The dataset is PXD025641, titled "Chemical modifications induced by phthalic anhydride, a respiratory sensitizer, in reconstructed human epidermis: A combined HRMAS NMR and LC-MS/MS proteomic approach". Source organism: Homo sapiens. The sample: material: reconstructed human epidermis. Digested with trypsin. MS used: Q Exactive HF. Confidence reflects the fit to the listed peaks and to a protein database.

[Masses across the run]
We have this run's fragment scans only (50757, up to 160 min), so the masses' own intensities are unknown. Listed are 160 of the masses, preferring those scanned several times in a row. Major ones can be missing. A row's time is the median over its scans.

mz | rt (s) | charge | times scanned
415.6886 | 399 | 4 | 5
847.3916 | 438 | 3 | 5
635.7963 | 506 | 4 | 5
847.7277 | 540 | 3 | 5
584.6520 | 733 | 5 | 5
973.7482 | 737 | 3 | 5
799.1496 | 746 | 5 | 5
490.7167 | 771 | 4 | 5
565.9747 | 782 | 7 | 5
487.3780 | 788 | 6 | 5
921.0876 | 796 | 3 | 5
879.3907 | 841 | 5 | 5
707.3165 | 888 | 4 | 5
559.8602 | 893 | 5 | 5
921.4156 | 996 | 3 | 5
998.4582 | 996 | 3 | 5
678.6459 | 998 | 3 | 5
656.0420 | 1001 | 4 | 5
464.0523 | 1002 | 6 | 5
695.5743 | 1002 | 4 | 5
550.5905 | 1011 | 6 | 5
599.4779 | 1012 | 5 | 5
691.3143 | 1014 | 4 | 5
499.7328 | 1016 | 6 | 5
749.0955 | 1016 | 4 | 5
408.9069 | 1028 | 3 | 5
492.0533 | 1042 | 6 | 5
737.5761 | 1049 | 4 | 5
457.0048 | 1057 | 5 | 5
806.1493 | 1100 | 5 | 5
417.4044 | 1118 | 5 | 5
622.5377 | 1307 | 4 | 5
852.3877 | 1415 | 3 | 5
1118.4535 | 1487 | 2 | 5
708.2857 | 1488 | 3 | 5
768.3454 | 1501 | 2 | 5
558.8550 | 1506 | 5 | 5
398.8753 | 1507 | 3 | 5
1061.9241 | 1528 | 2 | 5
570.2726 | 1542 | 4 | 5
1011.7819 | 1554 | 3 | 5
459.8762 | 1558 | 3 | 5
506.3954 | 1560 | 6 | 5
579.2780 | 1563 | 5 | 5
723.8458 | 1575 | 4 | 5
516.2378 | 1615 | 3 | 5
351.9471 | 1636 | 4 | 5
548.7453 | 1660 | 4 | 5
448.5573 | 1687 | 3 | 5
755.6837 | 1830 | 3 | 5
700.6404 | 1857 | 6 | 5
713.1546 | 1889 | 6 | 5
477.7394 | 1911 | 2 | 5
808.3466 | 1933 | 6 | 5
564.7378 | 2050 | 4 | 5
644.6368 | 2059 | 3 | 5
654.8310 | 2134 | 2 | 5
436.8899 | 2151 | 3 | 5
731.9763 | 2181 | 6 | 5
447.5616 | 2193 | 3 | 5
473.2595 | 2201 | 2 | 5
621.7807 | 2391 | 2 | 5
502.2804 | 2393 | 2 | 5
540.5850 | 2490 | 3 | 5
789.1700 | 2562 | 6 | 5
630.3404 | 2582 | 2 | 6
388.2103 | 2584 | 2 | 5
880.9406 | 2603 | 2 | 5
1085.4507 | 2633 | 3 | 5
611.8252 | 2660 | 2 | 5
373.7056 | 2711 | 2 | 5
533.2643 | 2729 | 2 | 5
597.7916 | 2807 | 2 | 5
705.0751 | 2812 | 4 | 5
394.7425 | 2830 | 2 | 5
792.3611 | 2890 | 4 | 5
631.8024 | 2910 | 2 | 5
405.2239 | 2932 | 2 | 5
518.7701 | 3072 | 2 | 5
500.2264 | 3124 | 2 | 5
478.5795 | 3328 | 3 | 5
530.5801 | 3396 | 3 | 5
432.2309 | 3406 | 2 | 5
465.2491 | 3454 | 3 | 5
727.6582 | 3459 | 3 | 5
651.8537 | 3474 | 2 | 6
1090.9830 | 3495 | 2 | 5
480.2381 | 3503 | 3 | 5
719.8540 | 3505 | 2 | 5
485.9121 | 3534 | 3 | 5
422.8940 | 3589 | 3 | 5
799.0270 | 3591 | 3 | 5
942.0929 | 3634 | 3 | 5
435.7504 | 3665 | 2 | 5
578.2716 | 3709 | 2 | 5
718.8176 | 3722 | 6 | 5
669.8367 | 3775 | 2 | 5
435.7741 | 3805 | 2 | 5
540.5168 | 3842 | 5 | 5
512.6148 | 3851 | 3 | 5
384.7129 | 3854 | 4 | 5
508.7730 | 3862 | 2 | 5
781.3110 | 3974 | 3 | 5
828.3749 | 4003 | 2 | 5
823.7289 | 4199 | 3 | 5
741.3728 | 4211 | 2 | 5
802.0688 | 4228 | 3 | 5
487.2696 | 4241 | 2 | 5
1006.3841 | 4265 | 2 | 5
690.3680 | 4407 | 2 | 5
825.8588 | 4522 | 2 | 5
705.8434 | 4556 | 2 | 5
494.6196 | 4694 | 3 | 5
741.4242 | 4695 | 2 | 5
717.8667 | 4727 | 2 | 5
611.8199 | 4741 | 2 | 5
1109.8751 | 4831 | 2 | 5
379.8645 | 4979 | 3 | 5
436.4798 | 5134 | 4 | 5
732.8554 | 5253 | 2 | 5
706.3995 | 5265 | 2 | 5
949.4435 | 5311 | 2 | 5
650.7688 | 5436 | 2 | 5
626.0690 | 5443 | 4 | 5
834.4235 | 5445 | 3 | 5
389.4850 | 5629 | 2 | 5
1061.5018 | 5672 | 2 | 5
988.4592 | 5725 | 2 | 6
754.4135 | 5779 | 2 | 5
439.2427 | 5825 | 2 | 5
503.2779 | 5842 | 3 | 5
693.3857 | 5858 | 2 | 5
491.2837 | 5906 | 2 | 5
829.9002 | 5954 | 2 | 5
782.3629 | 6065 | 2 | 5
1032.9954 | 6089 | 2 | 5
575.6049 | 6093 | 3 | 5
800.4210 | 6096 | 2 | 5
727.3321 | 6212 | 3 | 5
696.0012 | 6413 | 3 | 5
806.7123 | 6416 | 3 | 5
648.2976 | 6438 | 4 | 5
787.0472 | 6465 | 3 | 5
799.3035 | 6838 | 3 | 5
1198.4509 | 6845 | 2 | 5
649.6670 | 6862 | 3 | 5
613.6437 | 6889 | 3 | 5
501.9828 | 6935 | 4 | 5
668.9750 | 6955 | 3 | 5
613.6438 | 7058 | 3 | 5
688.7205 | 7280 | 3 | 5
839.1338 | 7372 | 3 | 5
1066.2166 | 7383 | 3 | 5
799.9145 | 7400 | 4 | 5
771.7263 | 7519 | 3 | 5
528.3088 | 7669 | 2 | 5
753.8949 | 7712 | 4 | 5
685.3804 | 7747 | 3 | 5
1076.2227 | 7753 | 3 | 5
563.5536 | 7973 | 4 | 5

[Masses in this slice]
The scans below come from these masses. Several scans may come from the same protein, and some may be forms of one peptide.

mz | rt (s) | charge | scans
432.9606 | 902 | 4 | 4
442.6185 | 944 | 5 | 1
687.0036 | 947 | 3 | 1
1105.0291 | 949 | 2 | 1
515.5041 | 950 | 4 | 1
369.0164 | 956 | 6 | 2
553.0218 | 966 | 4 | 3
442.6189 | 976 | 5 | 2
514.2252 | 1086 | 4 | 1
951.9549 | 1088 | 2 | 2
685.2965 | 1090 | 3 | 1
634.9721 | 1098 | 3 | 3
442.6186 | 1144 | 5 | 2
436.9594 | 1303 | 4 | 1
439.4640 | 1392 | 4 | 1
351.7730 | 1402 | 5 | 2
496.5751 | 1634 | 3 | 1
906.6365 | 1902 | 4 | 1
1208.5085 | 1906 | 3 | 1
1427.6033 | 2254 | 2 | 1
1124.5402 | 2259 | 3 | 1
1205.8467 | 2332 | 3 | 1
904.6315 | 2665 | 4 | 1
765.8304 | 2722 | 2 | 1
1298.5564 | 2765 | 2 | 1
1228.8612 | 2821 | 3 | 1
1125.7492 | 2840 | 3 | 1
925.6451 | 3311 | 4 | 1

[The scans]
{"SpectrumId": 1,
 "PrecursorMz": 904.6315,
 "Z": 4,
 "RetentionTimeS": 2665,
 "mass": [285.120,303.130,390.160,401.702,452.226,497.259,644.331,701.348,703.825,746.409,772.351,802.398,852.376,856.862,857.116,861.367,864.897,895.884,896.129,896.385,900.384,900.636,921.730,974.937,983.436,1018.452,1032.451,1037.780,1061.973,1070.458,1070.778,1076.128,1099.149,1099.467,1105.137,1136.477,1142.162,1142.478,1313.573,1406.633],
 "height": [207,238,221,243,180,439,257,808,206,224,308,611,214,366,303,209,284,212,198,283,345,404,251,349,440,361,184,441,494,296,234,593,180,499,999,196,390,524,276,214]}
Rank 1: SSQSN[Deamidated]YGQHGSGSSQSSGYGQHGSSSGQTTGFGQHR
Confidence in the match: low, 60%
Other candidates: SSQSNYGQ[Deamidated]HGSGSSQSSGYGQHGSSSGQTTGFGQHR, very low, 10%; SSQSNYGQHGSGSSQSSGYGQHGSSSGQTTGFGQHR selected as M+1, very low, 10%; another sequence or form, very low, 20%
Protein: Filaggrin-2 (FLG2, Q5D862), if the peptide is right
Assigned peaks for the leading candidate: 285.120 = b(3)-18, 303.130 = b(3), 390.160 = b(4), 401.702 = y(7)^2, 452.226 = y(8)^2, 497.259 = y(4), 644.331 = y(5), 701.348 = y(6), 703.825 = y(14)^2, 772.351 = y(15)^2, 802.398 = y(7), 864.897 = y(17)^2, 900.384 = prec-17^4, 900.636 = prec-17^4+i, 921.730 = y(28)^3, 974.937 = y(19)^2, 983.436 = y(30)^3, 1018.452 = y(20)^2, 1037.780 = y(31)^3, 1061.973 = y(21)^2, 1076.128 = y(32)^3, 1105.137 = y(33)^3, 1313.573 = y(27)^2, 1406.633 = y(14)

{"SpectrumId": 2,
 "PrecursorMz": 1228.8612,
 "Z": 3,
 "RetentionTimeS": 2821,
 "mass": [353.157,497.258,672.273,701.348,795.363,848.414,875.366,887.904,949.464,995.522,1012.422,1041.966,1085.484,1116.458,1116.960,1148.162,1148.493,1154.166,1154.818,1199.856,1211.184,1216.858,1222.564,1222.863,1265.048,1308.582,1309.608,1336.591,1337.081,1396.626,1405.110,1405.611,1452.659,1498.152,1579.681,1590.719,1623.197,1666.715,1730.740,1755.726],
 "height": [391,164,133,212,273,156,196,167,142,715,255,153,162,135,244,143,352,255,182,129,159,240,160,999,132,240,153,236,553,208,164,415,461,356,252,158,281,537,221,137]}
Rank 1: SHQSSYGQHGSGSSQSSGYGQHGSSSGQ[Deamidated]TFGFGQHR
Confidence in the match: moderate, 70%
Other candidates: SHQSSYGQHGSGSSQ[Deamidated]SSGYGQHGSSSGQTFGFGQHR, very low, 10%; SHQSSYGQHGSGSSQSSGYGQ[Deamidated]HGSSSGQTFGFGQHR, very low, 5%
Same sequence; the site is what is uncertain.
Protein: Filaggrin-2 (FLG2, Q5D862)
Assigned peaks for the leading candidate: 353.157 = b(3), 497.258 = y(4), 672.273 = b(6)-18, 701.348 = y(6), 848.414 = y(7), 875.366 = b(8), 949.464 = y(8), 1012.422 = b(9), 1041.966 = y(20)^2, 1085.484 = y(21)^2, 1116.458 = b(22)^2, 1116.960 = b(22)^2+i, 1154.166 = y(34)^3, 1199.856 = y(35)^3, 1222.564 = y(11), 1222.863 = prec-18^3, 1265.048 = y(25)^2, 1308.582 = y(26)^2, 1309.608 = y(12), 1337.081 = y(27)^2, 1396.626 = y(13), 1405.611 = y(28)^2, 1498.152 = y(30)^2, 1579.681 = y(31)^2, 1590.719 = y(15), 1623.197 = y(32)^2, 1666.715 = y(33)^2, 1730.740 = y(34)^2, 1755.726 = b(35)^2

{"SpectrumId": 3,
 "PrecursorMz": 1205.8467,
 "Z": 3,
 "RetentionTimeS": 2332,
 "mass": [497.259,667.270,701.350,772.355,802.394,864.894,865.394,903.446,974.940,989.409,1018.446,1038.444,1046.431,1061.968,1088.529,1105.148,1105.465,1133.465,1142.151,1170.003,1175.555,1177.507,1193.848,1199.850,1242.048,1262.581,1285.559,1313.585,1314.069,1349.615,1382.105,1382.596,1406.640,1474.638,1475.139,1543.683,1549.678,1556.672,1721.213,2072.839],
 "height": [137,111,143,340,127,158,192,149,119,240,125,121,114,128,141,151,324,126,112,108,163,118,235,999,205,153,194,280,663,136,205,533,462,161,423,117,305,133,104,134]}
Rank 1: SSQSNYGQHGSGSSQ[Deamidated]SSGYGQHGSSSGQTTGFGQHR
Confidence in the match: high, 95%
Other candidates: nothing close
Protein: Filaggrin-2 (FLG2, Q5D862)
Assigned peaks: 497.259 = y(4), 667.270 = b(6), 701.350 = y(6), 772.355 = y(15)^2, 802.394 = y(7), 864.894 = y(17)^2, 865.394 = y(17)^2+i, 903.446 = y(8), 974.940 = y(19)^2, 989.409 = b(9), 1018.446 = y(20)^2, 1046.431 = b(10), 1061.968 = y(21)^2, 1088.529 = y(10), 1105.465 = a(11), 1133.465 = b(11), 1170.003 = y(23)^2, 1175.555 = y(11), 1199.850 = prec-18^3, 1242.048 = y(25)^2, 1262.581 = y(12), 1285.559 = y(26)^2, 1314.069 = y(27)^2, 1349.615 = y(13), 1382.596 = y(28)^2, 1406.640 = y(14), 1475.139 = y(30)^2, 1543.683 = y(15), 1556.672 = y(31)^2, 1721.213 = b(35)^2, 2072.839 = b(21)

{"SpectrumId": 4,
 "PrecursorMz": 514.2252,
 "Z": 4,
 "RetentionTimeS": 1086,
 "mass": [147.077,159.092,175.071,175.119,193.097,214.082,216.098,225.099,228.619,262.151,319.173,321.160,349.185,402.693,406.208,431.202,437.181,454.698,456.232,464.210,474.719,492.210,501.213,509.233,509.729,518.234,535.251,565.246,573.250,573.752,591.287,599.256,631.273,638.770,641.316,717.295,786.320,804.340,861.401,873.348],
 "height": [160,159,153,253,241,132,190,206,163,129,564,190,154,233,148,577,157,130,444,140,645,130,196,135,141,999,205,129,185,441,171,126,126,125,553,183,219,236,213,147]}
Rank 1: YGQHSSGSSQSSGYGQHGSR
Confidence in the match: very high, 99%
Other candidates: nothing close
Protein: Filaggrin-2 (FLG2, Q5D862)
Assigned peaks: 147.077 = internal SS-28, 175.071 = internal SS, 175.119 = y(1), 193.097 = a(2), 216.098 = internal SQ, 225.099 = internal HS, 228.619 = y(4)^2, 262.151 = y(2), 319.173 = y(3), 321.160 = y(6)^2, 402.693 = y(7)^2, 431.202 = y(8)^2, 437.181 = b(9)-18^2, 456.232 = y(4), 474.719 = y(9)^2, 501.213 = b(10)-18^2, 509.233 = y(10)-18^2, 518.234 = y(10)^2, 573.250 = b(5), 573.752 = y(11)-17^2, 641.316 = y(6), 717.295 = b(7), 786.320 = b(8)-18, 861.401 = y(8), 873.348 = b(9)-18

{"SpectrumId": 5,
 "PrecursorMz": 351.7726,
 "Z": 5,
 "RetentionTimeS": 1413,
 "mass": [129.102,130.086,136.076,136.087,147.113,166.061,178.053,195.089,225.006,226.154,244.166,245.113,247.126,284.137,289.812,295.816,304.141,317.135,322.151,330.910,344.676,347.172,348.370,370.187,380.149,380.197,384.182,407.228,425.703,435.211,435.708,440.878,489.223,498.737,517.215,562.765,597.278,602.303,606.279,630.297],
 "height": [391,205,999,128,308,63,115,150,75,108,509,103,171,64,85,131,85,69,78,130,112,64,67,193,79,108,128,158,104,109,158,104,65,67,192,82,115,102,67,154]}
Rank 1: [Delta:H(2)C(2)]-HSEHIHTQAGSHYPK
Confidence in the match: high, 85%
Other candidates: another sequence or form, very low, 15%
Protein: Filaggrin-2 (FLG2, Q5D862)
Assigned peaks: 129.102 = y(1)-18, 130.086 = y(1)-17, 136.076 = imm. Y, 136.087 = a(1), 147.113 = y(1), 226.154 = y(2)-18, 244.166 = y(2), 344.676 = y(6)^2, 348.370 = prec-17^5, 380.197 = y(7)^2, 384.182 = b(6)^2, 407.228 = y(3), 425.703 = b(7)-18^2, 435.211 = y(8)-18^2, 435.708 = y(8)-17^2, 489.223 = a(4), 498.737 = b(8)^2, 517.215 = b(4), 562.765 = b(10)^2, 597.278 = b(11)-18^2, 602.303 = a(5), 606.279 = b(11)^2, 630.297 = b(5)

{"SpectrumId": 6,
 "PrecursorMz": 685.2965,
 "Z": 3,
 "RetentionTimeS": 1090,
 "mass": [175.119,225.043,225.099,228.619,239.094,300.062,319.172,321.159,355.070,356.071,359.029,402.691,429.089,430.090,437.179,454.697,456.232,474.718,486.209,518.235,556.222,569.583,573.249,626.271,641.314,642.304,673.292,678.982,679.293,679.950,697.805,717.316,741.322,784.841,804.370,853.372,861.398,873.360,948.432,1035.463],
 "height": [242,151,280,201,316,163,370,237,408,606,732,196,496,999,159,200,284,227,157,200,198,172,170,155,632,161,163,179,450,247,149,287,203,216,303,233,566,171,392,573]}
Same neutral mass as scan 4, in a different charge state and at about the same time. Recurring here: scan 4's y(4), y(4)^2, y(6), y(6)^2, y(7)^2, y(8), y(9)^2 and y(10)^2.
Rank 1: YGQHSSGSSQSSGYGQHGSR
Confidence in the match: very high, 99%
Other candidates: nothing close
Protein: Filaggrin-2 (FLG2, Q5D862)
Assigned peaks: 175.119 = y(1), 225.099 = internal HS, 228.619 = y(4)^2, 319.172 = y(3), 321.159 = y(6)^2, 402.691 = y(7)^2, 437.179 = b(9)-18^2, 456.232 = y(4), 474.718 = y(9)^2, 486.209 = b(4), 518.235 = y(10)^2, 556.222 = b(5)-17, 641.314 = y(6), 679.293 = prec-18^3, 697.805 = y(14)^2, 741.322 = y(15)^2, 784.841 = y(16)^2, 804.370 = y(7), 853.372 = y(17)^2, 861.398 = y(8), 948.432 = y(9), 1035.463 = y(10)

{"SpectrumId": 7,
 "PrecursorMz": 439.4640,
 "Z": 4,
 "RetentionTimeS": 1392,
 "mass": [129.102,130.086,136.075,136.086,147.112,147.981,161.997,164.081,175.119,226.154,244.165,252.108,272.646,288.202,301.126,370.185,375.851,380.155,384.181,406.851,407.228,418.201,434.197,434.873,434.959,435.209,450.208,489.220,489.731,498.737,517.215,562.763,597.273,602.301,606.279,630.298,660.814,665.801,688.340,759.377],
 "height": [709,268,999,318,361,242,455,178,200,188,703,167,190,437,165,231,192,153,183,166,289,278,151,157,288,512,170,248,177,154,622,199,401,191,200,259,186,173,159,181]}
The same neutral mass as scan 5, at another charge and at about the same time. Shared peaks include that scan's b(5), b(6)^2, b(8)^2, b(10)^2, b(11)^2, y(1), y(2) and y(3).
Rank 1: [Delta:H(2)C(2)]-HSEHIHTQAGSHYPK
Confidence in the match: high, 90%
Other candidates: nothing close
Protein: Filaggrin-2 (FLG2, Q5D862)
Assigned peaks: 129.102 = y(1)-18, 130.086 = y(1)-17, 136.075 = imm. Y, 136.086 = a(1), 147.112 = y(1), 164.081 = b(1), 226.154 = y(2)-18, 244.165 = y(2), 272.646 = y(4)^2, 301.126 = internal HY, 375.851 = y(10)^3, 380.155 = b(3), 384.181 = b(6)^2, 407.228 = y(3), 434.959 = prec-18^4, 435.209 = prec-17^4, 450.208 = b(12)^3, 489.220 = a(4), 489.731 = b(8)-18^2, 498.737 = b(8)^2, 517.215 = b(4), 562.763 = b(10)^2, 597.273 = b(11)-18^2, 602.301 = a(5), 606.279 = b(11)^2, 630.298 = b(5), 665.801 = b(12)-18^2, 688.340 = y(6), 759.377 = y(7)

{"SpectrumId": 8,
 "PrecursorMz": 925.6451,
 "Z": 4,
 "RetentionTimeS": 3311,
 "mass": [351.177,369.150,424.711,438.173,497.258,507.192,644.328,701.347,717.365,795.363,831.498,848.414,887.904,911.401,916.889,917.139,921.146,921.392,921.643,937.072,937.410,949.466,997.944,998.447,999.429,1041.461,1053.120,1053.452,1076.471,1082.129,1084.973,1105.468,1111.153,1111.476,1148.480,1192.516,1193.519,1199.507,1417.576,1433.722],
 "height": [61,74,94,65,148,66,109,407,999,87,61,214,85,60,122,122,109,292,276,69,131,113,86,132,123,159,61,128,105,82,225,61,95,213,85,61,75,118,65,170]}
Rank 1: SH[Oxidation]QSSYGQHGSGSSQSSGYGQHGSSSGQTFGFGQHR
Confidence in the match: very low, 35%
Other candidates: another sequence or form, moderate, 65%
Protein: Filaggrin-2 (FLG2, Q5D862), if the peptide is right
Assigned peaks: 351.177 = y(6)^2, 369.150 = b(3), 424.711 = y(7)^2, 438.173 = b(4)-18, 497.258 = y(4), 644.328 = y(5), 701.347 = y(6), 795.363 = y(15)^2, 848.414 = y(7), 887.904 = y(17)^2, 921.146 = prec-18^4, 921.392 = prec-17^4, 921.643 = prec-17^4+i, 937.072 = y(28)^3, 937.410 = y(28)^3+i, 949.466 = y(8), 997.944 = y(19)^2, 998.447 = y(19)^2+i, 1041.461 = y(20)^2, 1053.120 = y(31)^3, 1053.452 = y(31)^3+i, 1076.471 = y(21)-17^2, 1082.129 = y(32)^3, 1084.973 = y(21)^2, 1192.516 = y(23)^2, 1417.576 = b(29)-18^2

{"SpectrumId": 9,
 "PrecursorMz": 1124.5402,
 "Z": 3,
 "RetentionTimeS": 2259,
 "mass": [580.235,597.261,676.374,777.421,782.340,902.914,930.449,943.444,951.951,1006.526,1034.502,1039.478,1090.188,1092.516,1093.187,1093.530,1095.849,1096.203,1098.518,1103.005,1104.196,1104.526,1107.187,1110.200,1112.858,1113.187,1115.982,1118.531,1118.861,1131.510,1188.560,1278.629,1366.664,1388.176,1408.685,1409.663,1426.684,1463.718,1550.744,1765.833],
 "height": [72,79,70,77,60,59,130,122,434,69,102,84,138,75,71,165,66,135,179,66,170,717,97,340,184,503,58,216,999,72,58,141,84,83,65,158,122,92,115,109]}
Rank 1: QETTHGQTINTTRHSQSGQGQSTQ[Deamidated]TGSRVTR selected as M+1
Confidence in the match: low, 50%
Other candidates: QETTHGQTINTTRHSQSGQGQ[Deamidated]STQTGSRVTR selected as M+1, very low, 15%; QETTHGQTINTTRHSQSGQ[Deamidated]GQSTQTGSRVTR selected as M+1, very low, 10%; another sequence or form, very low, 25%
Protein: Filaggrin-2 (FLG2, Q5D862), if the peptide is right
Assigned peaks for the leading candidate: 580.235 = b(5)-17, 597.261 = b(5), 782.340 = b(7), 943.444 = y(18)-17^2, 951.951 = y(18)^2, 1006.526 = y(9), 1118.531 = prec-17^3, 1118.861 = prec-17^3+i, 1278.629 = y(12), 1463.718 = y(14), 1550.744 = y(15), 1765.833 = y(17)

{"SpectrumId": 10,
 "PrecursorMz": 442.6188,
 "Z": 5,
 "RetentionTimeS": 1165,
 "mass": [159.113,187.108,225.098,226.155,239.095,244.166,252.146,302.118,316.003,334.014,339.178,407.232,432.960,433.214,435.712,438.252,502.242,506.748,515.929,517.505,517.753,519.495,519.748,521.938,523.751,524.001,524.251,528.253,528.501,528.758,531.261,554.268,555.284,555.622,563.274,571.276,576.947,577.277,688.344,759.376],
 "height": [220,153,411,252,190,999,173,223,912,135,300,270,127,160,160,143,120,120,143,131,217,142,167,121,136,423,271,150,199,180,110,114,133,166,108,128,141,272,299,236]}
Relative to scan 7, this peptide measures about 454.23 Da heavier. The peaks in common include scan 7's y(2), y(3), y(6) and y(7).
Rank 1: VSHR[Deamidated]HSEHIHTQAGSHYPK
Confidence in the match: moderate, 75%
Other candidates: another sequence or form, very low, 25%
Protein: Filaggrin-2 (FLG2, Q5D862), if the peptide is right
Assigned peaks: 159.113 = a(2), 187.108 = b(2), 226.155 = y(2)-18, 244.166 = y(2), 407.232 = y(3), 435.712 = y(8)-17^2, 531.261 = y(14)^3, 554.268 = y(10)-18^2, 563.274 = y(10)^2, 576.947 = y(15)^3, 577.277 = y(15)^3+i, 688.344 = y(6), 759.376 = y(7)

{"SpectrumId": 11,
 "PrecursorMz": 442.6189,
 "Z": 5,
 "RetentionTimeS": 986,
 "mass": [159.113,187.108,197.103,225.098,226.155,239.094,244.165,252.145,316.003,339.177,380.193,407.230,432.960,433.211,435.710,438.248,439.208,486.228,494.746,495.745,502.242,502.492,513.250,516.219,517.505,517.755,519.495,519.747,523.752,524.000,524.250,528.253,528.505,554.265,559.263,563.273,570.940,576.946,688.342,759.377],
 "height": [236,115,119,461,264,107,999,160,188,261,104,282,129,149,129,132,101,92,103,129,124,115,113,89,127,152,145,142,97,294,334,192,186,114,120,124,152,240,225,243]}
Rank 1: VSHRHSEHIHTQAGSHYPK selected as M+1
Confidence in the match: moderate, 75%
Other candidates: VSHRHSEHIHTQ[Deamidated]AGSHYPK, very low, 10%
Either deamidation, or the instrument picked a heavier isotope.
Protein: Filaggrin-2 (FLG2, Q5D862)
Assigned peaks for the leading candidate: 159.113 = a(2), 187.108 = b(2), 197.103 = internal SH-28, 225.098 = internal SH, 226.155 = y(2)-18, 244.165 = y(2), 380.193 = y(7)^2, 407.230 = y(3), 435.710 = y(8)-17^2, 486.228 = y(9)-17^2, 494.746 = y(9)^2, 502.242 = y(13)^3, 554.265 = y(10)-18^2, 563.273 = y(10)^2, 576.946 = y(15)^3, 688.342 = y(6), 759.377 = y(7)

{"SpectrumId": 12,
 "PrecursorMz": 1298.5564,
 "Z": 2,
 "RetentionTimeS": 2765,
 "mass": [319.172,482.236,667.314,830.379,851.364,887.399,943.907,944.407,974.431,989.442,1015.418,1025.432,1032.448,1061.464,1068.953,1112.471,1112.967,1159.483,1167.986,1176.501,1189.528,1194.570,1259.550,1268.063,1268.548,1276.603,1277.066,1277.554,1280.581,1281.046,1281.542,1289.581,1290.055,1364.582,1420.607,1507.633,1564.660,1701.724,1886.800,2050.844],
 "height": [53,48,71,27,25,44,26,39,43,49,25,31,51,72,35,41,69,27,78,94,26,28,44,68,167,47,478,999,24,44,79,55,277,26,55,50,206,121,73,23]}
Rank 1: SR[Deamidated]QSSYGQHGSGSSQSSGYGQYGSR
Confidence in the match: high, 95%
Other candidates: nothing close
Protein: Filaggrin-2 (FLG2, Q5D862)
Assigned peaks: 319.172 = y(3), 482.236 = y(4), 667.314 = y(6), 830.379 = y(7), 851.364 = y(17)^2, 887.399 = y(8), 943.907 = y(19)^2, 944.407 = y(19)^2+i, 974.431 = y(9), 1015.418 = b(9)-17, 1025.432 = y(20)^2, 1032.448 = b(9), 1061.464 = y(10), 1068.953 = y(21)^2, 1112.471 = y(22)^2, 1112.967 = y(22)^2+i, 1159.483 = b(11)-17, 1167.986 = b(23)^2, 1176.501 = b(11), 1189.528 = y(11), 1290.055 = prec-17^2, 1420.607 = y(14), 1507.633 = y(15), 1564.660 = y(16), 1701.724 = y(17), 1886.800 = y(19)

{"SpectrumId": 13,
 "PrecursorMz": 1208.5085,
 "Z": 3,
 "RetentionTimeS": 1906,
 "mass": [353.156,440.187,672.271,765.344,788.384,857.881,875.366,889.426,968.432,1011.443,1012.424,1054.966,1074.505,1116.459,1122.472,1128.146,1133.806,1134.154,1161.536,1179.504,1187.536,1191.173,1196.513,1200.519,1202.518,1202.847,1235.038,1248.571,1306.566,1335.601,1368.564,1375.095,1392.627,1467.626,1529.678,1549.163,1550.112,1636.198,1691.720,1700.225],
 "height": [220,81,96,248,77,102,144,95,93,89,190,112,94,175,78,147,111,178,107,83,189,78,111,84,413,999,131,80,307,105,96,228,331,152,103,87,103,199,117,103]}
Rank 1: SHQSSYGQHGSGSSQSSGYGQHGSSSGQTSGFGQHR
Confidence in the match: very high, 99%
Other candidates: nothing close
Protein: Filaggrin-2 (FLG2, Q5D862)
Assigned peaks: 353.156 = b(3), 440.187 = b(4), 672.271 = b(6)-18, 765.344 = y(15)^2, 788.384 = y(7), 857.881 = y(17)^2, 875.366 = b(8), 889.426 = y(8), 1011.443 = y(20)^2, 1012.424 = b(9), 1054.966 = y(21)^2, 1074.505 = y(10), 1116.459 = b(22)^2, 1161.536 = y(11), 1179.504 = y(35)^3, 1202.518 = prec-18^3, 1202.847 = prec-17^3, 1248.571 = y(12), 1306.566 = y(27)^2, 1335.601 = y(13), 1375.095 = y(28)^2, 1392.627 = y(14), 1467.626 = y(30)^2, 1529.678 = y(15), 1549.163 = y(31)^2, 1636.198 = y(33)^2, 1691.720 = y(34)-17^2, 1700.225 = y(34)^2

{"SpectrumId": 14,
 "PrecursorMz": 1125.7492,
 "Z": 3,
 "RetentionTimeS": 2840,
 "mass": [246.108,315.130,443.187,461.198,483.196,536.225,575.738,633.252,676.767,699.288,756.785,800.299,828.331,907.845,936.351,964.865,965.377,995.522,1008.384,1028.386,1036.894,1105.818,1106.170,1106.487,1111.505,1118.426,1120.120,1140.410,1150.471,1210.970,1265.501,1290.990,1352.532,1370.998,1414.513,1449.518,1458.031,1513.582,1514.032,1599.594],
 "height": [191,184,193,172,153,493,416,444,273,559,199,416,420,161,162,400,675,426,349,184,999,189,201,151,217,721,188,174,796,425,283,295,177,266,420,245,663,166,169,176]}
Rank 1: TGSSQSSC[Carbamidomethyl]C[Carbamidomethyl]GQYGSGGSQSC[Carbamidomethyl]SN[Deamidated]GQHEYGSC[Carbamidomethyl]GR
Confidence in the match: very high, 99%
Other candidates: nothing close
Protein: Filaggrin-2 (FLG2, Q5D862)
Assigned peaks: 246.108 = b(3), 315.130 = b(4)-18, 443.187 = b(5)-18, 461.198 = b(5), 483.196 = y(8)^2, 536.225 = y(5), 575.738 = y(10)^2, 633.252 = y(11)^2, 676.767 = y(12)^2, 699.288 = y(6), 756.785 = y(13)^2, 800.299 = y(14)^2, 828.331 = y(7), 907.845 = y(16)^2, 936.351 = y(17)^2, 964.865 = y(18)^2, 1008.384 = y(19)^2, 1028.386 = y(20)-17^2, 1036.894 = y(20)^2, 1118.426 = y(21)^2, 1140.410 = b(11), 1150.471 = y(10), 1210.970 = y(23)^2, 1265.501 = y(11), 1290.990 = y(24)^2, 1352.532 = y(12), 1370.998 = y(25)^2, 1414.513 = y(26)^2, 1449.518 = y(27)-17^2, 1458.031 = y(27)^2, 1599.594 = y(14)

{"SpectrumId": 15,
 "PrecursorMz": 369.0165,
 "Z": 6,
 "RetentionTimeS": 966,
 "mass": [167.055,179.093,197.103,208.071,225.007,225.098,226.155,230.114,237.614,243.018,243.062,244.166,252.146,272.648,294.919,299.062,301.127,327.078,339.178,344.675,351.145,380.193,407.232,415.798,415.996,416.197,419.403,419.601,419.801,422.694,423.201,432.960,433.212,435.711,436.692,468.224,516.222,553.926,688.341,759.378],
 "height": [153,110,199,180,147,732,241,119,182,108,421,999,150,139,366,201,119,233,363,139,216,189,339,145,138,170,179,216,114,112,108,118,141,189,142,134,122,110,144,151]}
Relative to scan 7, this peptide measures about 454.23 Da heavier. Shared peaks include that scan's y(2), y(3), y(4)^2, y(6) and y(7).
Rank 1: VSHRHSEHIHTQ[Deamidated]AGSHYPK
Confidence in the match: moderate, 70%
Other candidates: VSHRHSEHIHTQAGSHYPK selected as M+1, very low, 5%; another sequence or form, very low, 25%
Either deamidation, or the instrument picked a heavier isotope.
Protein: Filaggrin-2 (FLG2, Q5D862), if the peptide is right
Assigned peaks for the leading candidate: 226.155 = y(2)-18, 244.166 = y(2), 272.648 = y(4)^2, 344.675 = y(6)^2, 380.193 = y(7)^2, 407.232 = y(3), 435.711 = y(8)-18^2, 688.341 = y(6), 759.378 = y(7)

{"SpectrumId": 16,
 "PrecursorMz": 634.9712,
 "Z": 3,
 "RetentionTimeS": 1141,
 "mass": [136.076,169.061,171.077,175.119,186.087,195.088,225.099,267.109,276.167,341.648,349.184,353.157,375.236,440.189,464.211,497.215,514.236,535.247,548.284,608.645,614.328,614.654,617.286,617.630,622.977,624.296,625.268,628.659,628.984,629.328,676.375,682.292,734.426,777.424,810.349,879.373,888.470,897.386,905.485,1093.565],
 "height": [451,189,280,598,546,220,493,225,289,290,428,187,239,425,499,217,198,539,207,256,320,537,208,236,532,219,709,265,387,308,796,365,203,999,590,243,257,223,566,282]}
Rank 1: HSQSGQGQSTQTGSR[Deamidated]VTR
Confidence in the match: high, 90%
Other candidates: nothing close
Protein: Filaggrin-2 (FLG2, Q5D862)
Assigned peaks: 175.119 = y(1), 186.087 = internal GQ, 225.099 = b(2), 276.167 = y(2), 341.648 = b(7)^2, 353.157 = b(3), 375.236 = y(3), 440.189 = b(4), 497.215 = b(5), 625.268 = b(6), 676.375 = y(6), 682.292 = b(7), 777.424 = y(7), 810.349 = b(8), 879.373 = b(9)-18, 897.386 = b(9), 905.485 = y(8), 1093.565 = y(10)

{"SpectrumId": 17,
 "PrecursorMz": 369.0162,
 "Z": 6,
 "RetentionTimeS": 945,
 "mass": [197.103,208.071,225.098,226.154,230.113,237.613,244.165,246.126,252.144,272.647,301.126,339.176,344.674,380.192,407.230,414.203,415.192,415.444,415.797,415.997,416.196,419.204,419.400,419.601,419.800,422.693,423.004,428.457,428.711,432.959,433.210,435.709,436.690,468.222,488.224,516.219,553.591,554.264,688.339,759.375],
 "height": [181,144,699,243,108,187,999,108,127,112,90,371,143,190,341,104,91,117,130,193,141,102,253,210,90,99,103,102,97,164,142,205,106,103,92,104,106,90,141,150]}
Compared with scan 7, this peptide measures about 454.23 Da heavier. The peaks in common include that scan's y(2), y(3), y(4)^2, y(6) and y(7).
Rank 1: VSHRHSEHIHTQ[Deamidated]AGSHYPK
Confidence in the match: moderate, 70%
Other candidates: VSHRHSEHIHTQAGSHYPK selected as M+1, very low, 10%; another sequence or form, very low, 20%
Either deamidation, or the instrument picked a heavier isotope.
Protein: Filaggrin-2 (FLG2, Q5D862), if the peptide is right
Assigned peaks for the leading candidate: 226.154 = y(2)-18, 244.165 = y(2), 272.647 = y(4)^2, 344.674 = y(6)^2, 380.192 = y(7)^2, 407.230 = y(3), 435.709 = y(8)-18^2, 688.339 = y(6), 759.375 = y(7)

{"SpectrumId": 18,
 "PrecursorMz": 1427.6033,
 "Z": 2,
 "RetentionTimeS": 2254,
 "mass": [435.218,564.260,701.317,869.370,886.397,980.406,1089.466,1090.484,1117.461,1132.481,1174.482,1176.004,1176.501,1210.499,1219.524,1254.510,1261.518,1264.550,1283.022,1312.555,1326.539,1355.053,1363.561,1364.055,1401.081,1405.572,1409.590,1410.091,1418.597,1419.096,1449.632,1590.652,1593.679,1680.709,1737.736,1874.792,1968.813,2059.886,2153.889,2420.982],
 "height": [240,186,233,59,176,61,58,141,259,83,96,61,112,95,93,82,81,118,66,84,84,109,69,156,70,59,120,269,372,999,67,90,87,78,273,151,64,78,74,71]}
Rank 1: SGSGQSSGFGQHGSGSGQSSGFGQHESGSGK
Confidence in the match: very high, 99%
Other candidates: nothing close
Protein: Filaggrin-2 (FLG2, Q5D862)
Assigned peaks: 435.218 = y(5), 564.260 = y(6), 701.317 = y(7), 869.370 = y(19)^2, 886.397 = y(9), 980.406 = b(11), 1089.466 = a(12), 1090.484 = y(11), 1117.461 = b(12), 1132.481 = y(24)^2, 1174.482 = b(13), 1176.004 = y(25)^2, 1176.501 = y(25)^2+i, 1210.499 = b(26)^2, 1219.524 = y(26)^2, 1261.518 = b(14), 1264.550 = y(13), 1405.572 = b(16), 1418.597 = prec-18^2, 1419.096 = prec-17^2, 1449.632 = y(15), 1590.652 = b(18), 1593.679 = y(17), 1680.709 = y(18), 1737.736 = y(19), 1874.792 = y(20), 1968.813 = b(22), 2059.886 = y(22), 2153.889 = b(24), 2420.982 = y(26)-17

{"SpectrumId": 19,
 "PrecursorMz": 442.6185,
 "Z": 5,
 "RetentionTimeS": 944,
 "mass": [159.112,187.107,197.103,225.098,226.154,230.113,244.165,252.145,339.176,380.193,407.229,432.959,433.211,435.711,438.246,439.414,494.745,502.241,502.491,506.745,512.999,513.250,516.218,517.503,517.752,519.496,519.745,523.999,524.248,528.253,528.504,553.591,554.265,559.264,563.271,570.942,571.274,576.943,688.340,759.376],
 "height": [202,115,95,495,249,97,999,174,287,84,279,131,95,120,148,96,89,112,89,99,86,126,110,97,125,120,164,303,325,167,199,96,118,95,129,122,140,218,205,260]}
Against scan 7, this peptide measures about 454.23 Da heavier. The peaks in common include that scan's y(2), y(3), y(6) and y(7).
Rank 1: VSHR[Deamidated]HSEHIHTQAGSHYPK
Confidence in the match: moderate, 75%
Other candidates: VSHRHSEHIHTQAGSHYPK selected as M+1, very low, 5%; another sequence or form, very low, 20%
Either deamidation, or the instrument picked a heavier isotope.
Protein: Filaggrin-2 (FLG2, Q5D862), if the peptide is right
Assigned peaks for the leading candidate: 159.112 = a(2), 187.107 = b(2), 197.103 = internal SH-28, 225.098 = internal SH, 226.154 = y(2)-18, 230.113 = internal TQ, 244.165 = y(2), 380.193 = y(7)^2, 407.229 = y(3), 435.711 = y(8)-17^2, 494.745 = y(9)^2, 502.241 = y(13)^3, 554.265 = y(10)-18^2, 563.271 = y(10)^2, 576.943 = y(15)^3, 688.340 = y(6), 759.376 = y(7)

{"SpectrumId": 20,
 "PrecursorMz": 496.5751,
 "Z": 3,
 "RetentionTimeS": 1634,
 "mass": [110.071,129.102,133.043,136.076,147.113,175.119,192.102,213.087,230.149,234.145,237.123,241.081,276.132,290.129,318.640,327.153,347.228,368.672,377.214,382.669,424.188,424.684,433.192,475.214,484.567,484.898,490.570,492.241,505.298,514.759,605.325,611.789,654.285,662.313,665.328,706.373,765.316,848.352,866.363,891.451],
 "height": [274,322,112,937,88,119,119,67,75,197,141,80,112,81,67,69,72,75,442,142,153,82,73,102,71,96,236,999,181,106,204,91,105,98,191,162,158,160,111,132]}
Rank 1: QETTHGQTIN[Deamidated]TTR
Confidence in the match: very high, 99%
Other candidates: nothing close
Protein: Filaggrin-2 (FLG2, Q5D862)
Assigned peaks: 110.071 = imm. H, 175.119 = y(1), 241.081 = b(2)-17, 290.129 = b(5)-18^2, 318.640 = b(6)-18^2, 377.214 = y(3), 382.669 = b(7)-18^2, 433.192 = b(8)-18^2, 475.214 = y(4)-17, 490.570 = prec-18^3, 492.241 = y(4), 514.759 = y(9)^2, 605.325 = y(5), 654.285 = b(6), 706.373 = y(6), 765.316 = b(7)-17, 866.363 = b(8)-17, 891.451 = y(8)

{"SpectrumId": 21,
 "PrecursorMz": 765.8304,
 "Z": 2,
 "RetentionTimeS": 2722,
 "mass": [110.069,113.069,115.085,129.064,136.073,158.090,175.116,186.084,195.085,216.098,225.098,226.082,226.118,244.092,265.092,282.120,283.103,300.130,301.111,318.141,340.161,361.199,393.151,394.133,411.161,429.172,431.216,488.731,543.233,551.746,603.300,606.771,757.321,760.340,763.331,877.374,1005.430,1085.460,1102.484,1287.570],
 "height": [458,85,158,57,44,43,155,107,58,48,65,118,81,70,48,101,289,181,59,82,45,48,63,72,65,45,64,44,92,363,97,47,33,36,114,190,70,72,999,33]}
Rank 1: ENGQPQNC[Carbamidomethyl]GGQWR
Confidence in the match: very high, 99%
Other candidates: nothing close
Protein: Filaggrin-2 (FLG2, Q5D862)
Assigned peaks: 158.090 = y(1)-17, 175.116 = y(1), 216.098 = a(2), 226.082 = b(2)-18, 226.118 = internal QP, 244.092 = b(2), 283.103 = b(3)-18, 300.130 = internal NGQ, 301.111 = b(3), 340.161 = internal PQN, 361.199 = y(2), 411.161 = b(4)-18, 429.172 = b(4), 543.233 = y(9)-17^2, 551.746 = y(9)^2, 603.300 = y(5), 757.321 = prec-17^2, 763.331 = y(6), 877.374 = y(7), 1005.430 = y(8), 1085.460 = y(9)-17, 1102.484 = y(9), 1287.570 = y(11)

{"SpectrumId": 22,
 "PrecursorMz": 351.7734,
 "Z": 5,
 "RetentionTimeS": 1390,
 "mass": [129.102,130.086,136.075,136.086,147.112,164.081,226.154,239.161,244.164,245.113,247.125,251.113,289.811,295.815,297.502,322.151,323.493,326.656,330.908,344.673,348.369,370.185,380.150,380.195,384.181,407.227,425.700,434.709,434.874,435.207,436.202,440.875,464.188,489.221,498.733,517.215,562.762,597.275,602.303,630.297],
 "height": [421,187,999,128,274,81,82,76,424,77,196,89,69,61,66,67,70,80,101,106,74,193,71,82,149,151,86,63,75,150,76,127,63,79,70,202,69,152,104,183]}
Same neutral mass as scan 7, at another charge and at about the same time. The peaks in common include that scan's b(4), b(5), b(6)^2, b(8)^2, b(10)^2, y(1), y(2) and y(3).
Rank 1: [Delta:H(2)C(2)]-HSEHIHTQAGSHYPK
Confidence in the match: high, 90%
Other candidates: nothing close
Protein: Filaggrin-2 (FLG2, Q5D862)
Assigned peaks: 129.102 = y(1)-18, 130.086 = y(1)-17, 136.075 = imm. Y, 136.086 = a(1), 147.112 = y(1), 164.081 = b(1), 226.154 = y(2)-18, 244.164 = y(2), 251.113 = b(2), 344.673 = y(6)^2, 348.369 = prec-17^5, 380.195 = y(7)^2, 384.181 = b(6)^2, 407.227 = y(3), 425.700 = b(7)-18^2, 434.709 = b(7)^2, 489.221 = a(4), 498.733 = b(8)^2, 517.215 = b(4), 562.762 = b(10)^2, 597.275 = b(11)-18^2, 602.303 = a(5), 630.297 = b(5)

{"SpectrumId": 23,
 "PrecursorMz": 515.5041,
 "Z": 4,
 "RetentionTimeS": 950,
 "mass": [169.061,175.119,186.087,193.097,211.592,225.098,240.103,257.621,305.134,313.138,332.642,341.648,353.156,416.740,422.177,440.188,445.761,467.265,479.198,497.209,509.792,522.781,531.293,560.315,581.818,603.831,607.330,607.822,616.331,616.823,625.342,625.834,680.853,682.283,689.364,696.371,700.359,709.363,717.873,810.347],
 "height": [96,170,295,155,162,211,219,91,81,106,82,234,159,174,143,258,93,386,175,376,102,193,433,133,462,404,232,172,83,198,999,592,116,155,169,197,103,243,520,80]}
Against scan 16, the neutral mass is about 156.10 Da heavier. The peaks in common include that scan's b(2), b(3), b(4), b(5), b(7), b(7)^2, b(8) and y(1).
Rank 1: HSQSGQGQSTQTGSRVTR[Deamidated]R
Confidence in the match: low, 50%
Other candidates: HSQSGQGQSTQTGSR[Deamidated]VTRR, low, 40%
Same sequence; the site is what is uncertain.
Protein: Filaggrin-2 (FLG2, Q5D862)
Assigned peaks for the leading candidate: 175.119 = y(1), 186.087 = internal GQ, 211.592 = b(4)-18^2, 225.098 = b(2), 240.103 = b(5)-18^2, 313.138 = b(6)^2, 332.642 = b(7)-18^2, 341.648 = b(7)^2, 353.156 = b(3), 416.740 = y(7)^2, 422.177 = b(4)-18, 440.188 = b(4), 467.265 = y(8)^2, 479.198 = b(5)-18, 497.209 = b(5), 522.781 = y(9)-17^2, 531.293 = y(9)^2, 581.818 = y(10)^2, 616.331 = y(11)-18^2, 616.823 = y(11)-17^2, 680.853 = y(12)-17^2, 682.283 = b(7), 689.364 = y(12)^2, 709.363 = y(13)-17^2, 717.873 = y(13)^2, 810.347 = b(8)

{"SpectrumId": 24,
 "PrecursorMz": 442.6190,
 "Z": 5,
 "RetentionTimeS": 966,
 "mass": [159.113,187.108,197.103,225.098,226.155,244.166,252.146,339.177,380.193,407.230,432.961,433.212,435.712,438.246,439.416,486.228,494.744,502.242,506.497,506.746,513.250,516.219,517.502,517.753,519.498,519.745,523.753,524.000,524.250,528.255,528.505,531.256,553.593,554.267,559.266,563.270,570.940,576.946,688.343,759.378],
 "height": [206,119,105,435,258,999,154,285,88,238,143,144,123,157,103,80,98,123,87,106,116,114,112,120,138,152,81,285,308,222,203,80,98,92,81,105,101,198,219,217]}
Relative to scan 22, the neutral mass is about 454.23 Da heavier. Recurring here: that scan's y(2), y(3) and y(7)^2.
Rank 1: VSHR[Deamidated]HSEHIHTQAGSHYPK
Confidence in the match: moderate, 75%
Other candidates: another sequence or form, very low, 25%
Protein: Filaggrin-2 (FLG2, Q5D862), if the peptide is right
Assigned peaks: 159.113 = a(2), 187.108 = b(2), 197.103 = internal SH-28, 225.098 = internal SH, 226.155 = y(2)-18, 244.166 = y(2), 380.193 = y(7)^2, 407.230 = y(3), 435.712 = y(8)-17^2, 486.228 = b(8)^2, 494.744 = y(9)^2, 502.242 = y(13)^3, 531.256 = y(14)^3, 554.267 = y(10)-18^2, 563.270 = y(10)^2, 576.946 = y(15)^3, 688.343 = y(6), 759.378 = y(7)

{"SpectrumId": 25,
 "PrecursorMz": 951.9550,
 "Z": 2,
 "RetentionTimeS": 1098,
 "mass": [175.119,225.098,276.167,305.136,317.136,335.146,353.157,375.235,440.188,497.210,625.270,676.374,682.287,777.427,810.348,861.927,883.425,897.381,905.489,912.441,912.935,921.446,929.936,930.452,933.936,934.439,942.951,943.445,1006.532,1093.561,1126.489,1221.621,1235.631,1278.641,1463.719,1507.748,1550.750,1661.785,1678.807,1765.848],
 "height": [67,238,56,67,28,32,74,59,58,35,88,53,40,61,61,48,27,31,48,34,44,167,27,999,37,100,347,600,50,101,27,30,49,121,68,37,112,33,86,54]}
Same neutral mass as scan 16, at another charge. Recurring here: that scan's b(9), y(1), y(2), y(3), y(6), y(7), y(8) and y(10).
Rank 1: HSQSGQGQSTQTGSR[Deamidated]VTR
Confidence in the match: high, 90%
Other candidates: nothing close
Protein: Filaggrin-2 (FLG2, Q5D862)
Assigned peaks: 175.119 = y(1), 225.098 = b(2), 276.167 = y(2), 335.146 = b(3)-18, 353.157 = b(3), 375.235 = y(3), 440.188 = b(4), 497.210 = b(5), 625.270 = b(6), 676.374 = y(6), 682.287 = b(7), 777.427 = y(7), 810.348 = b(8), 883.425 = y(17)^2, 897.381 = b(9), 905.489 = y(8), 942.951 = prec-18^2, 943.445 = prec-17^2, 1006.532 = y(9), 1093.561 = y(10), 1126.489 = b(11), 1221.621 = y(11), 1278.641 = y(12), 1463.719 = y(14), 1550.750 = y(15), 1661.785 = y(16)-17, 1678.807 = y(16), 1765.848 = y(17)

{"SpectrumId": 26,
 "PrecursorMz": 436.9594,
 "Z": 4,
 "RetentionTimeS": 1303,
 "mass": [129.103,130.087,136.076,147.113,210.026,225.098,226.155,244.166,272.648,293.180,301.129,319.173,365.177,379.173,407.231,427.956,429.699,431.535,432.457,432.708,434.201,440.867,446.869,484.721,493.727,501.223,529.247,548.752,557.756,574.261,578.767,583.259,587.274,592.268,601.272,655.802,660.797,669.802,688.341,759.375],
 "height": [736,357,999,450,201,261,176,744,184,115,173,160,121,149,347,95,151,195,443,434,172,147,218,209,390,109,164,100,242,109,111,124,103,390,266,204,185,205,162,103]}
Rank 1: HSEHIH[Oxidation]TQAGSHYPK
Confidence in the match: very low, 35%
Other candidates: HSEH[Oxidation]IHTQAGSHYPK, very low, 35%; another sequence or form, very low, 30%
Same sequence; the site is what is uncertain.
Protein: Filaggrin-2 (FLG2, Q5D862), if the peptide is right
Assigned peaks for the leading candidate: 129.103 = y(1)-18, 130.087 = y(1)-17, 136.076 = imm. Y, 147.113 = y(1), 225.098 = b(2), 226.155 = y(2)-18, 244.166 = y(2), 272.648 = y(4)^2, 301.129 = internal HY, 379.173 = b(6)^2, 407.231 = y(3), 429.699 = b(7)^2, 432.457 = prec-18^4, 432.708 = prec-17^4, 446.869 = b(12)^3, 484.721 = b(8)-18^2, 493.727 = b(8)^2, 501.223 = b(13)^3, 529.247 = b(9)^2, 548.752 = b(10)-18^2, 557.756 = b(10)^2, 592.268 = b(11)-18^2, 601.272 = b(11)^2, 660.797 = b(12)-18^2, 669.802 = b(12)^2, 688.341 = y(6), 759.375 = y(7)

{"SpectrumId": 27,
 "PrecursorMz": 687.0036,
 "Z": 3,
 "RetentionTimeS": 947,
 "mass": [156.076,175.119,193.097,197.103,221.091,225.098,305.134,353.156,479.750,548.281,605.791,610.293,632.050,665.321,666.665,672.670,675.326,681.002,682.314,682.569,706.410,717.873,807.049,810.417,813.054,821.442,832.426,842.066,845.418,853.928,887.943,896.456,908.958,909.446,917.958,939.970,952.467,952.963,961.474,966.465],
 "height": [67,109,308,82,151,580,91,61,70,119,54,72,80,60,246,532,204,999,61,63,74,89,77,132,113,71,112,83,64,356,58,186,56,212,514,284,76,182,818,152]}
Rank 1: HSQSGQGQSTQTGSR[Deamidated]VTRR
Confidence in the match: low, 50%
Other candidates: HSQSGQGQSTQTGSRVTR[Deamidated]R, very low, 35%; another sequence or form, very low, 15%
Same sequence; the site is what is uncertain.
Protein: Filaggrin-2 (FLG2, Q5D862)
Assigned peaks for the leading candidate: 175.119 = y(1), 197.103 = a(2), 225.098 = b(2), 353.156 = b(3), 681.002 = prec-18^3, 717.873 = y(13)^2, 810.417 = y(15)^2, 845.418 = y(16)-17^2, 853.928 = y(16)^2, 908.958 = y(17)-18^2, 909.446 = y(17)-17^2, 917.958 = y(17)^2, 952.467 = y(18)-18^2, 952.963 = y(18)-17^2, 961.474 = y(18)^2

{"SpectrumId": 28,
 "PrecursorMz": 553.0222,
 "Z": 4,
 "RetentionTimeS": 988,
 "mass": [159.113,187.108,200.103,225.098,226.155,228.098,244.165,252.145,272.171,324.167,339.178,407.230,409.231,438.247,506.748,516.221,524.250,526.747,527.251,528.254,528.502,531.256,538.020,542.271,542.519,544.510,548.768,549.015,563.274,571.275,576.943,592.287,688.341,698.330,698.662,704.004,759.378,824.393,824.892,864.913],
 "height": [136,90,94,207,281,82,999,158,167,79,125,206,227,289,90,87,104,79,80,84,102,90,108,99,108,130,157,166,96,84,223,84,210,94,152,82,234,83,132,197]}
Compared with scan 7, this peptide measures about 454.23 Da heavier. Shared peaks include that scan's y(2), y(3), y(6) and y(7).
Rank 1: VSHR[Deamidated]HSEHIHTQAGSHYPK
Confidence in the match: moderate, 75%
Other candidates: VSHRHSEHIHTQAGSHYPK selected as M+1, very low, 10%; another sequence or form, very low, 15%
Either deamidation, or the instrument picked a heavier isotope.
Protein: Filaggrin-2 (FLG2, Q5D862)
Assigned peaks for the leading candidate: 159.113 = a(2), 187.108 = b(2), 200.103 = internal QA, 225.098 = internal SH, 226.155 = y(2)-18, 244.165 = y(2), 324.167 = b(3), 407.230 = y(3), 528.254 = y(18)^4, 528.502 = y(18)^4+i, 531.256 = y(14)^3, 548.768 = prec-17^4, 549.015 = prec-17^4+i, 563.274 = y(10)^2, 576.943 = y(15)^3, 688.341 = y(6), 704.004 = y(18)^3, 759.378 = y(7), 824.393 = b(15)-18^2, 824.892 = b(15)-18^2+i, 864.913 = y(15)^2

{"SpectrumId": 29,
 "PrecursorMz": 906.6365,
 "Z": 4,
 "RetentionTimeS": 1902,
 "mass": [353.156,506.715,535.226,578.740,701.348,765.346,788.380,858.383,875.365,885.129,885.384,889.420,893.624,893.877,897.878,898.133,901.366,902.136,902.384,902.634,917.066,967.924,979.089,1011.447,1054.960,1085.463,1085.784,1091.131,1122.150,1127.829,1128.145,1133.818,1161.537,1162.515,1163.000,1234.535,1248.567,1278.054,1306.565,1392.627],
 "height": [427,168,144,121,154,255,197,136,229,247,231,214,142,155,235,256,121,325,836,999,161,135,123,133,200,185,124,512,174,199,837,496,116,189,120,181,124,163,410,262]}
The same neutral mass as scan 13, in a different charge state and at about the same time. The peaks in common include scan 13's y(8), y(11), y(12), y(14), y(15)^2, y(20)^2, y(21)^2 and y(27)^2.
Rank 1: SHQSSYGQHGSGSSQSSGYGQHGSSSGQTSGFGQHR
Confidence in the match: high, 90%
Other candidates: nothing close
Protein: Filaggrin-2 (FLG2, Q5D862)
Assigned peaks: 353.156 = b(3), 506.715 = b(9)^2, 535.226 = b(10)^2, 578.740 = b(11)^2, 701.348 = y(6), 765.346 = y(15)^2, 788.380 = y(7), 875.365 = b(8), 889.420 = y(8), 902.136 = prec-18^4, 902.384 = prec-17^4, 902.634 = prec-17^4+i, 917.066 = y(28)^3, 967.924 = y(19)^2, 1011.447 = y(20)^2, 1054.960 = y(21)^2, 1091.131 = y(33)^3, 1133.818 = y(34)^3, 1161.537 = y(11), 1162.515 = y(23)^2, 1234.535 = y(25)^2, 1248.567 = y(12), 1278.054 = y(26)^2, 1306.565 = y(27)^2, 1392.627 = y(14)

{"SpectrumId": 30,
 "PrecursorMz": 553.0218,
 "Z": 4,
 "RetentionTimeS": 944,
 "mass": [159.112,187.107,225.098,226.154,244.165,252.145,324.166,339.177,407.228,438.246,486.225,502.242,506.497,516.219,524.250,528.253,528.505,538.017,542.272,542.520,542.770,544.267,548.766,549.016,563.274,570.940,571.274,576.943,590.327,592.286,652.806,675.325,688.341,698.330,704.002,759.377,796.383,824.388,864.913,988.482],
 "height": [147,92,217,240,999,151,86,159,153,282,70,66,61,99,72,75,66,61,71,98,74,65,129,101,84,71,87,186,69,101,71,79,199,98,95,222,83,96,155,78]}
Relative to scan 7, the neutral mass is about 454.23 Da heavier. Recurring here: scan 7's y(2), y(3), y(6) and y(7).
Rank 1: VSHR[Deamidated]HSEHIHTQAGSHYPK
Confidence in the match: high, 90%
Other candidates: nothing close
Protein: Filaggrin-2 (FLG2, Q5D862)
Assigned peaks: 159.112 = a(2), 187.107 = b(2), 225.098 = internal SH, 226.154 = y(2)-18, 244.165 = y(2), 324.166 = b(3), 407.228 = y(3), 486.225 = b(8)^2, 502.242 = y(13)^3, 506.497 = y(17)^4, 528.253 = y(18)^4, 528.505 = y(18)^4+i, 542.770 = b(9)^2, 548.766 = prec-17^4, 549.016 = prec-17^4+i, 563.274 = y(10)^2, 576.943 = y(15)^3, 688.341 = y(6), 704.002 = y(18)^3, 759.377 = y(7), 796.383 = y(14)^2, 824.388 = b(15)-18^2, 864.913 = y(15)^2, 988.482 = y(9)

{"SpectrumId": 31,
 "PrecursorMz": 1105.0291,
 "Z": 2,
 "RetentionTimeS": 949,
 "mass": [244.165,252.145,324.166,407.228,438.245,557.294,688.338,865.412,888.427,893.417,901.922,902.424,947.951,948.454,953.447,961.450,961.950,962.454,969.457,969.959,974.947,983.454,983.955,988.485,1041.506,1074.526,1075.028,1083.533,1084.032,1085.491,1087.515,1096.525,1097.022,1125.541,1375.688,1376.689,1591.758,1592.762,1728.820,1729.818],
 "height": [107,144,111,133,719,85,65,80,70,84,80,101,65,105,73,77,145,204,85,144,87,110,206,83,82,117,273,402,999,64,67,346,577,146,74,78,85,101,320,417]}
Same neutral mass as scan 30, at another charge and at about the same time. The peaks in common include scan 30's b(3), y(2), y(3), y(6) and y(9).
Rank 1: VSHR[Deamidated]HSEHIHTQAGSHYPK
Confidence in the match: high, 90%
Other candidates: nothing close
Protein: Filaggrin-2 (FLG2, Q5D862)
Assigned peaks: 244.165 = y(2), 324.166 = b(3), 407.228 = y(3), 688.338 = y(6), 893.417 = b(16)-17^2, 901.922 = b(16)^2, 902.424 = b(16)^2+i, 974.947 = b(17)-17^2, 983.454 = b(17)^2, 983.955 = b(17)^2+i, 988.485 = y(9), 1096.525 = prec-17^2, 1097.022 = prec-17^2+i, 1125.541 = y(10), 1375.688 = y(12), 1376.689 = y(12)+i, 1591.758 = y(14), 1592.762 = y(14)+i, 1728.820 = y(15), 1729.818 = y(15)+i

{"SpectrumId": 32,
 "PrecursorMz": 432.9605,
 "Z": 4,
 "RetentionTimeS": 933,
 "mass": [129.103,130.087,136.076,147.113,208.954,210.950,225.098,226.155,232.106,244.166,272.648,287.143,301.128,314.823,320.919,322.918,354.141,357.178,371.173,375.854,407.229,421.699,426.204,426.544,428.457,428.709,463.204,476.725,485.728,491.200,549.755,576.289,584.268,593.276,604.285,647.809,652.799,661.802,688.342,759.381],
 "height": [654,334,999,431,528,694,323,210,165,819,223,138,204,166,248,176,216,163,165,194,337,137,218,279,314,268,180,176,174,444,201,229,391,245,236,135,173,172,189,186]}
Compared with scan 5, this peptide measures about 26.01 Da lighter. The peaks in common include scan 5's y(1), y(2) and y(3). Moved by the same mass, divided by the ion's charge: that scan's b(4) to 491.200, b(5) to 604.285, b(6)^2 to 371.173, b(8)^2 to 485.728, b(10)^2 to 549.755.
Rank 1: HSEHIHTQAGSHYPK
Confidence in the match: very high, 99%
Other candidates: nothing close
Protein: Filaggrin-2 (FLG2, Q5D862)
Assigned peaks: 129.103 = y(1)-18, 130.087 = y(1)-17, 136.076 = imm. Y, 147.113 = y(1), 225.098 = b(2), 226.155 = y(2)-18, 244.166 = y(2), 272.648 = y(4)^2, 301.128 = internal HY, 354.141 = b(3), 371.173 = b(6)^2, 375.854 = y(10)^3, 407.229 = y(3), 421.699 = b(7)^2, 428.457 = prec-18^4, 428.709 = prec-17^4, 463.204 = a(4), 476.725 = b(8)-18^2, 485.728 = b(8)^2, 491.200 = b(4), 549.755 = b(10)^2, 576.289 = a(5), 584.268 = b(11)-18^2, 593.276 = b(11)^2, 604.285 = b(5), 652.799 = b(12)-18^2, 661.802 = b(12)^2, 688.342 = y(6), 759.381 = y(7)

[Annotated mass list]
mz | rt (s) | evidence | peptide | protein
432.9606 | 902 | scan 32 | HSEHIHTQAGSHYPK | FLG2
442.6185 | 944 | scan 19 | VSHR[Deamidated]HSEHIHTQAGSHYPK (uncertain) | FLG2, if the peptide is right
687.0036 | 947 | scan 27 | HSQSGQGQSTQTGSR[Deamidated]VTRR (site uncertain) | FLG2
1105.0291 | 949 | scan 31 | VSHR[Deamidated]HSEHIHTQAGSHYPK | FLG2
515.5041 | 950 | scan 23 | HSQSGQGQSTQTGSRVTR[Deamidated]R (site uncertain) | FLG2
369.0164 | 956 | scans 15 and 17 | VSHRHSEHIHTQ[Deamidated]AGSHYPK (uncertain) | FLG2, if the peptide is right
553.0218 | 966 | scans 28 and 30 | VSHR[Deamidated]HSEHIHTQAGSHYPK | FLG2
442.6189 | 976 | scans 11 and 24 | VSHR[Deamidated]HSEHIHTQAGSHYPK (uncertain) | FLG2, if the peptide is right
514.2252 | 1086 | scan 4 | YGQHSSGSSQSSGYGQHGSR | FLG2
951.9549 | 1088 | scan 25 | HSQSGQGQSTQTGSR[Deamidated]VTR | FLG2
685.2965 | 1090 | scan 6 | YGQHSSGSSQSSGYGQHGSR | FLG2
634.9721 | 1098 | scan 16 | HSQSGQGQSTQTGSR[Deamidated]VTR | FLG2
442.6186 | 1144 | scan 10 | VSHR[Deamidated]HSEHIHTQAGSHYPK (uncertain) | FLG2, if the peptide is right
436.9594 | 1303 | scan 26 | HSEHIH[Oxidation]TQAGSHYPK (only a guess) | FLG2, if the peptide is right
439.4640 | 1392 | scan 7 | [Delta:H(2)C(2)]-HSEHIHTQAGSHYPK | FLG2
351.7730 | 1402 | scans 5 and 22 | [Delta:H(2)C(2)]-HSEHIHTQAGSHYPK | FLG2
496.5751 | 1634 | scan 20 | QETTHGQTIN[Deamidated]TTR | FLG2
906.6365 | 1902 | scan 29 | SHQSSYGQHGSGSSQSSGYGQHGSSSGQTSGFGQHR | FLG2
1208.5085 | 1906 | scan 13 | SHQSSYGQHGSGSSQSSGYGQHGSSSGQTSGFGQHR | FLG2
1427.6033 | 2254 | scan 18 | SGSGQSSGFGQHGSGSGQSSGFGQHESGSGK | FLG2
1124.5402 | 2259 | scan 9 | QETTHGQTINTTRHSQSGQGQSTQ[Deamidated]TGSRVTR selected as M+1 (uncertain) | FLG2, if the peptide is right
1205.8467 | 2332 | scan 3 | SSQSNYGQHGSGSSQ[Deamidated]SSGYGQHGSSSGQTTGFGQHR | FLG2
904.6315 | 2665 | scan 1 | SSQSN[Deamidated]YGQHGSGSSQSSGYGQHGSSSGQTTGFGQHR (uncertain) | FLG2, if the peptide is right
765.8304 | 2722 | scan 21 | ENGQPQNC[Carbamidomethyl]GGQWR | FLG2
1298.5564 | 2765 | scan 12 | SR[Deamidated]QSSYGQHGSGSSQSSGYGQYGSR | FLG2
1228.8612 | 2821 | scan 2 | SHQSSYGQHGSGSSQSSGYGQHGSSSGQ[Deamidated]TFGFGQHR (site uncertain) | FLG2
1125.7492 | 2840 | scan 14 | TGSSQSSC[Carbamidomethyl]C[Carbamidomethyl]GQYGSGGSQSC[Carbamidomethyl]SN[Deamidated]GQHEYGSC[Carbamidomethyl]GR | FLG2
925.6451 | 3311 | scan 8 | SH[Oxidation]QSSYGQHGSGSSQSSGYGQHGSSSGQTFGFGQHR (only a guess) | FLG2, if the peptide is right

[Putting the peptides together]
- Scans 2, 3, 4, 5, 6, 7, 11, 12, 13, 14, 16, 18, 20, 21, 22, 23, 25, 27, 28, 29, 30, 31 and 32: 13 peptides of Filaggrin-2 (FLG2, Q5D862). These scans cover residues 359-403, 538-562, 618-637, 840-875, 917-983, 994-1029, 1236-1267 and 1284-1302 of its 2391 residues. Scans 1, 8, 9, 10, 15, 17, 19, 24 and 26 may belong here too.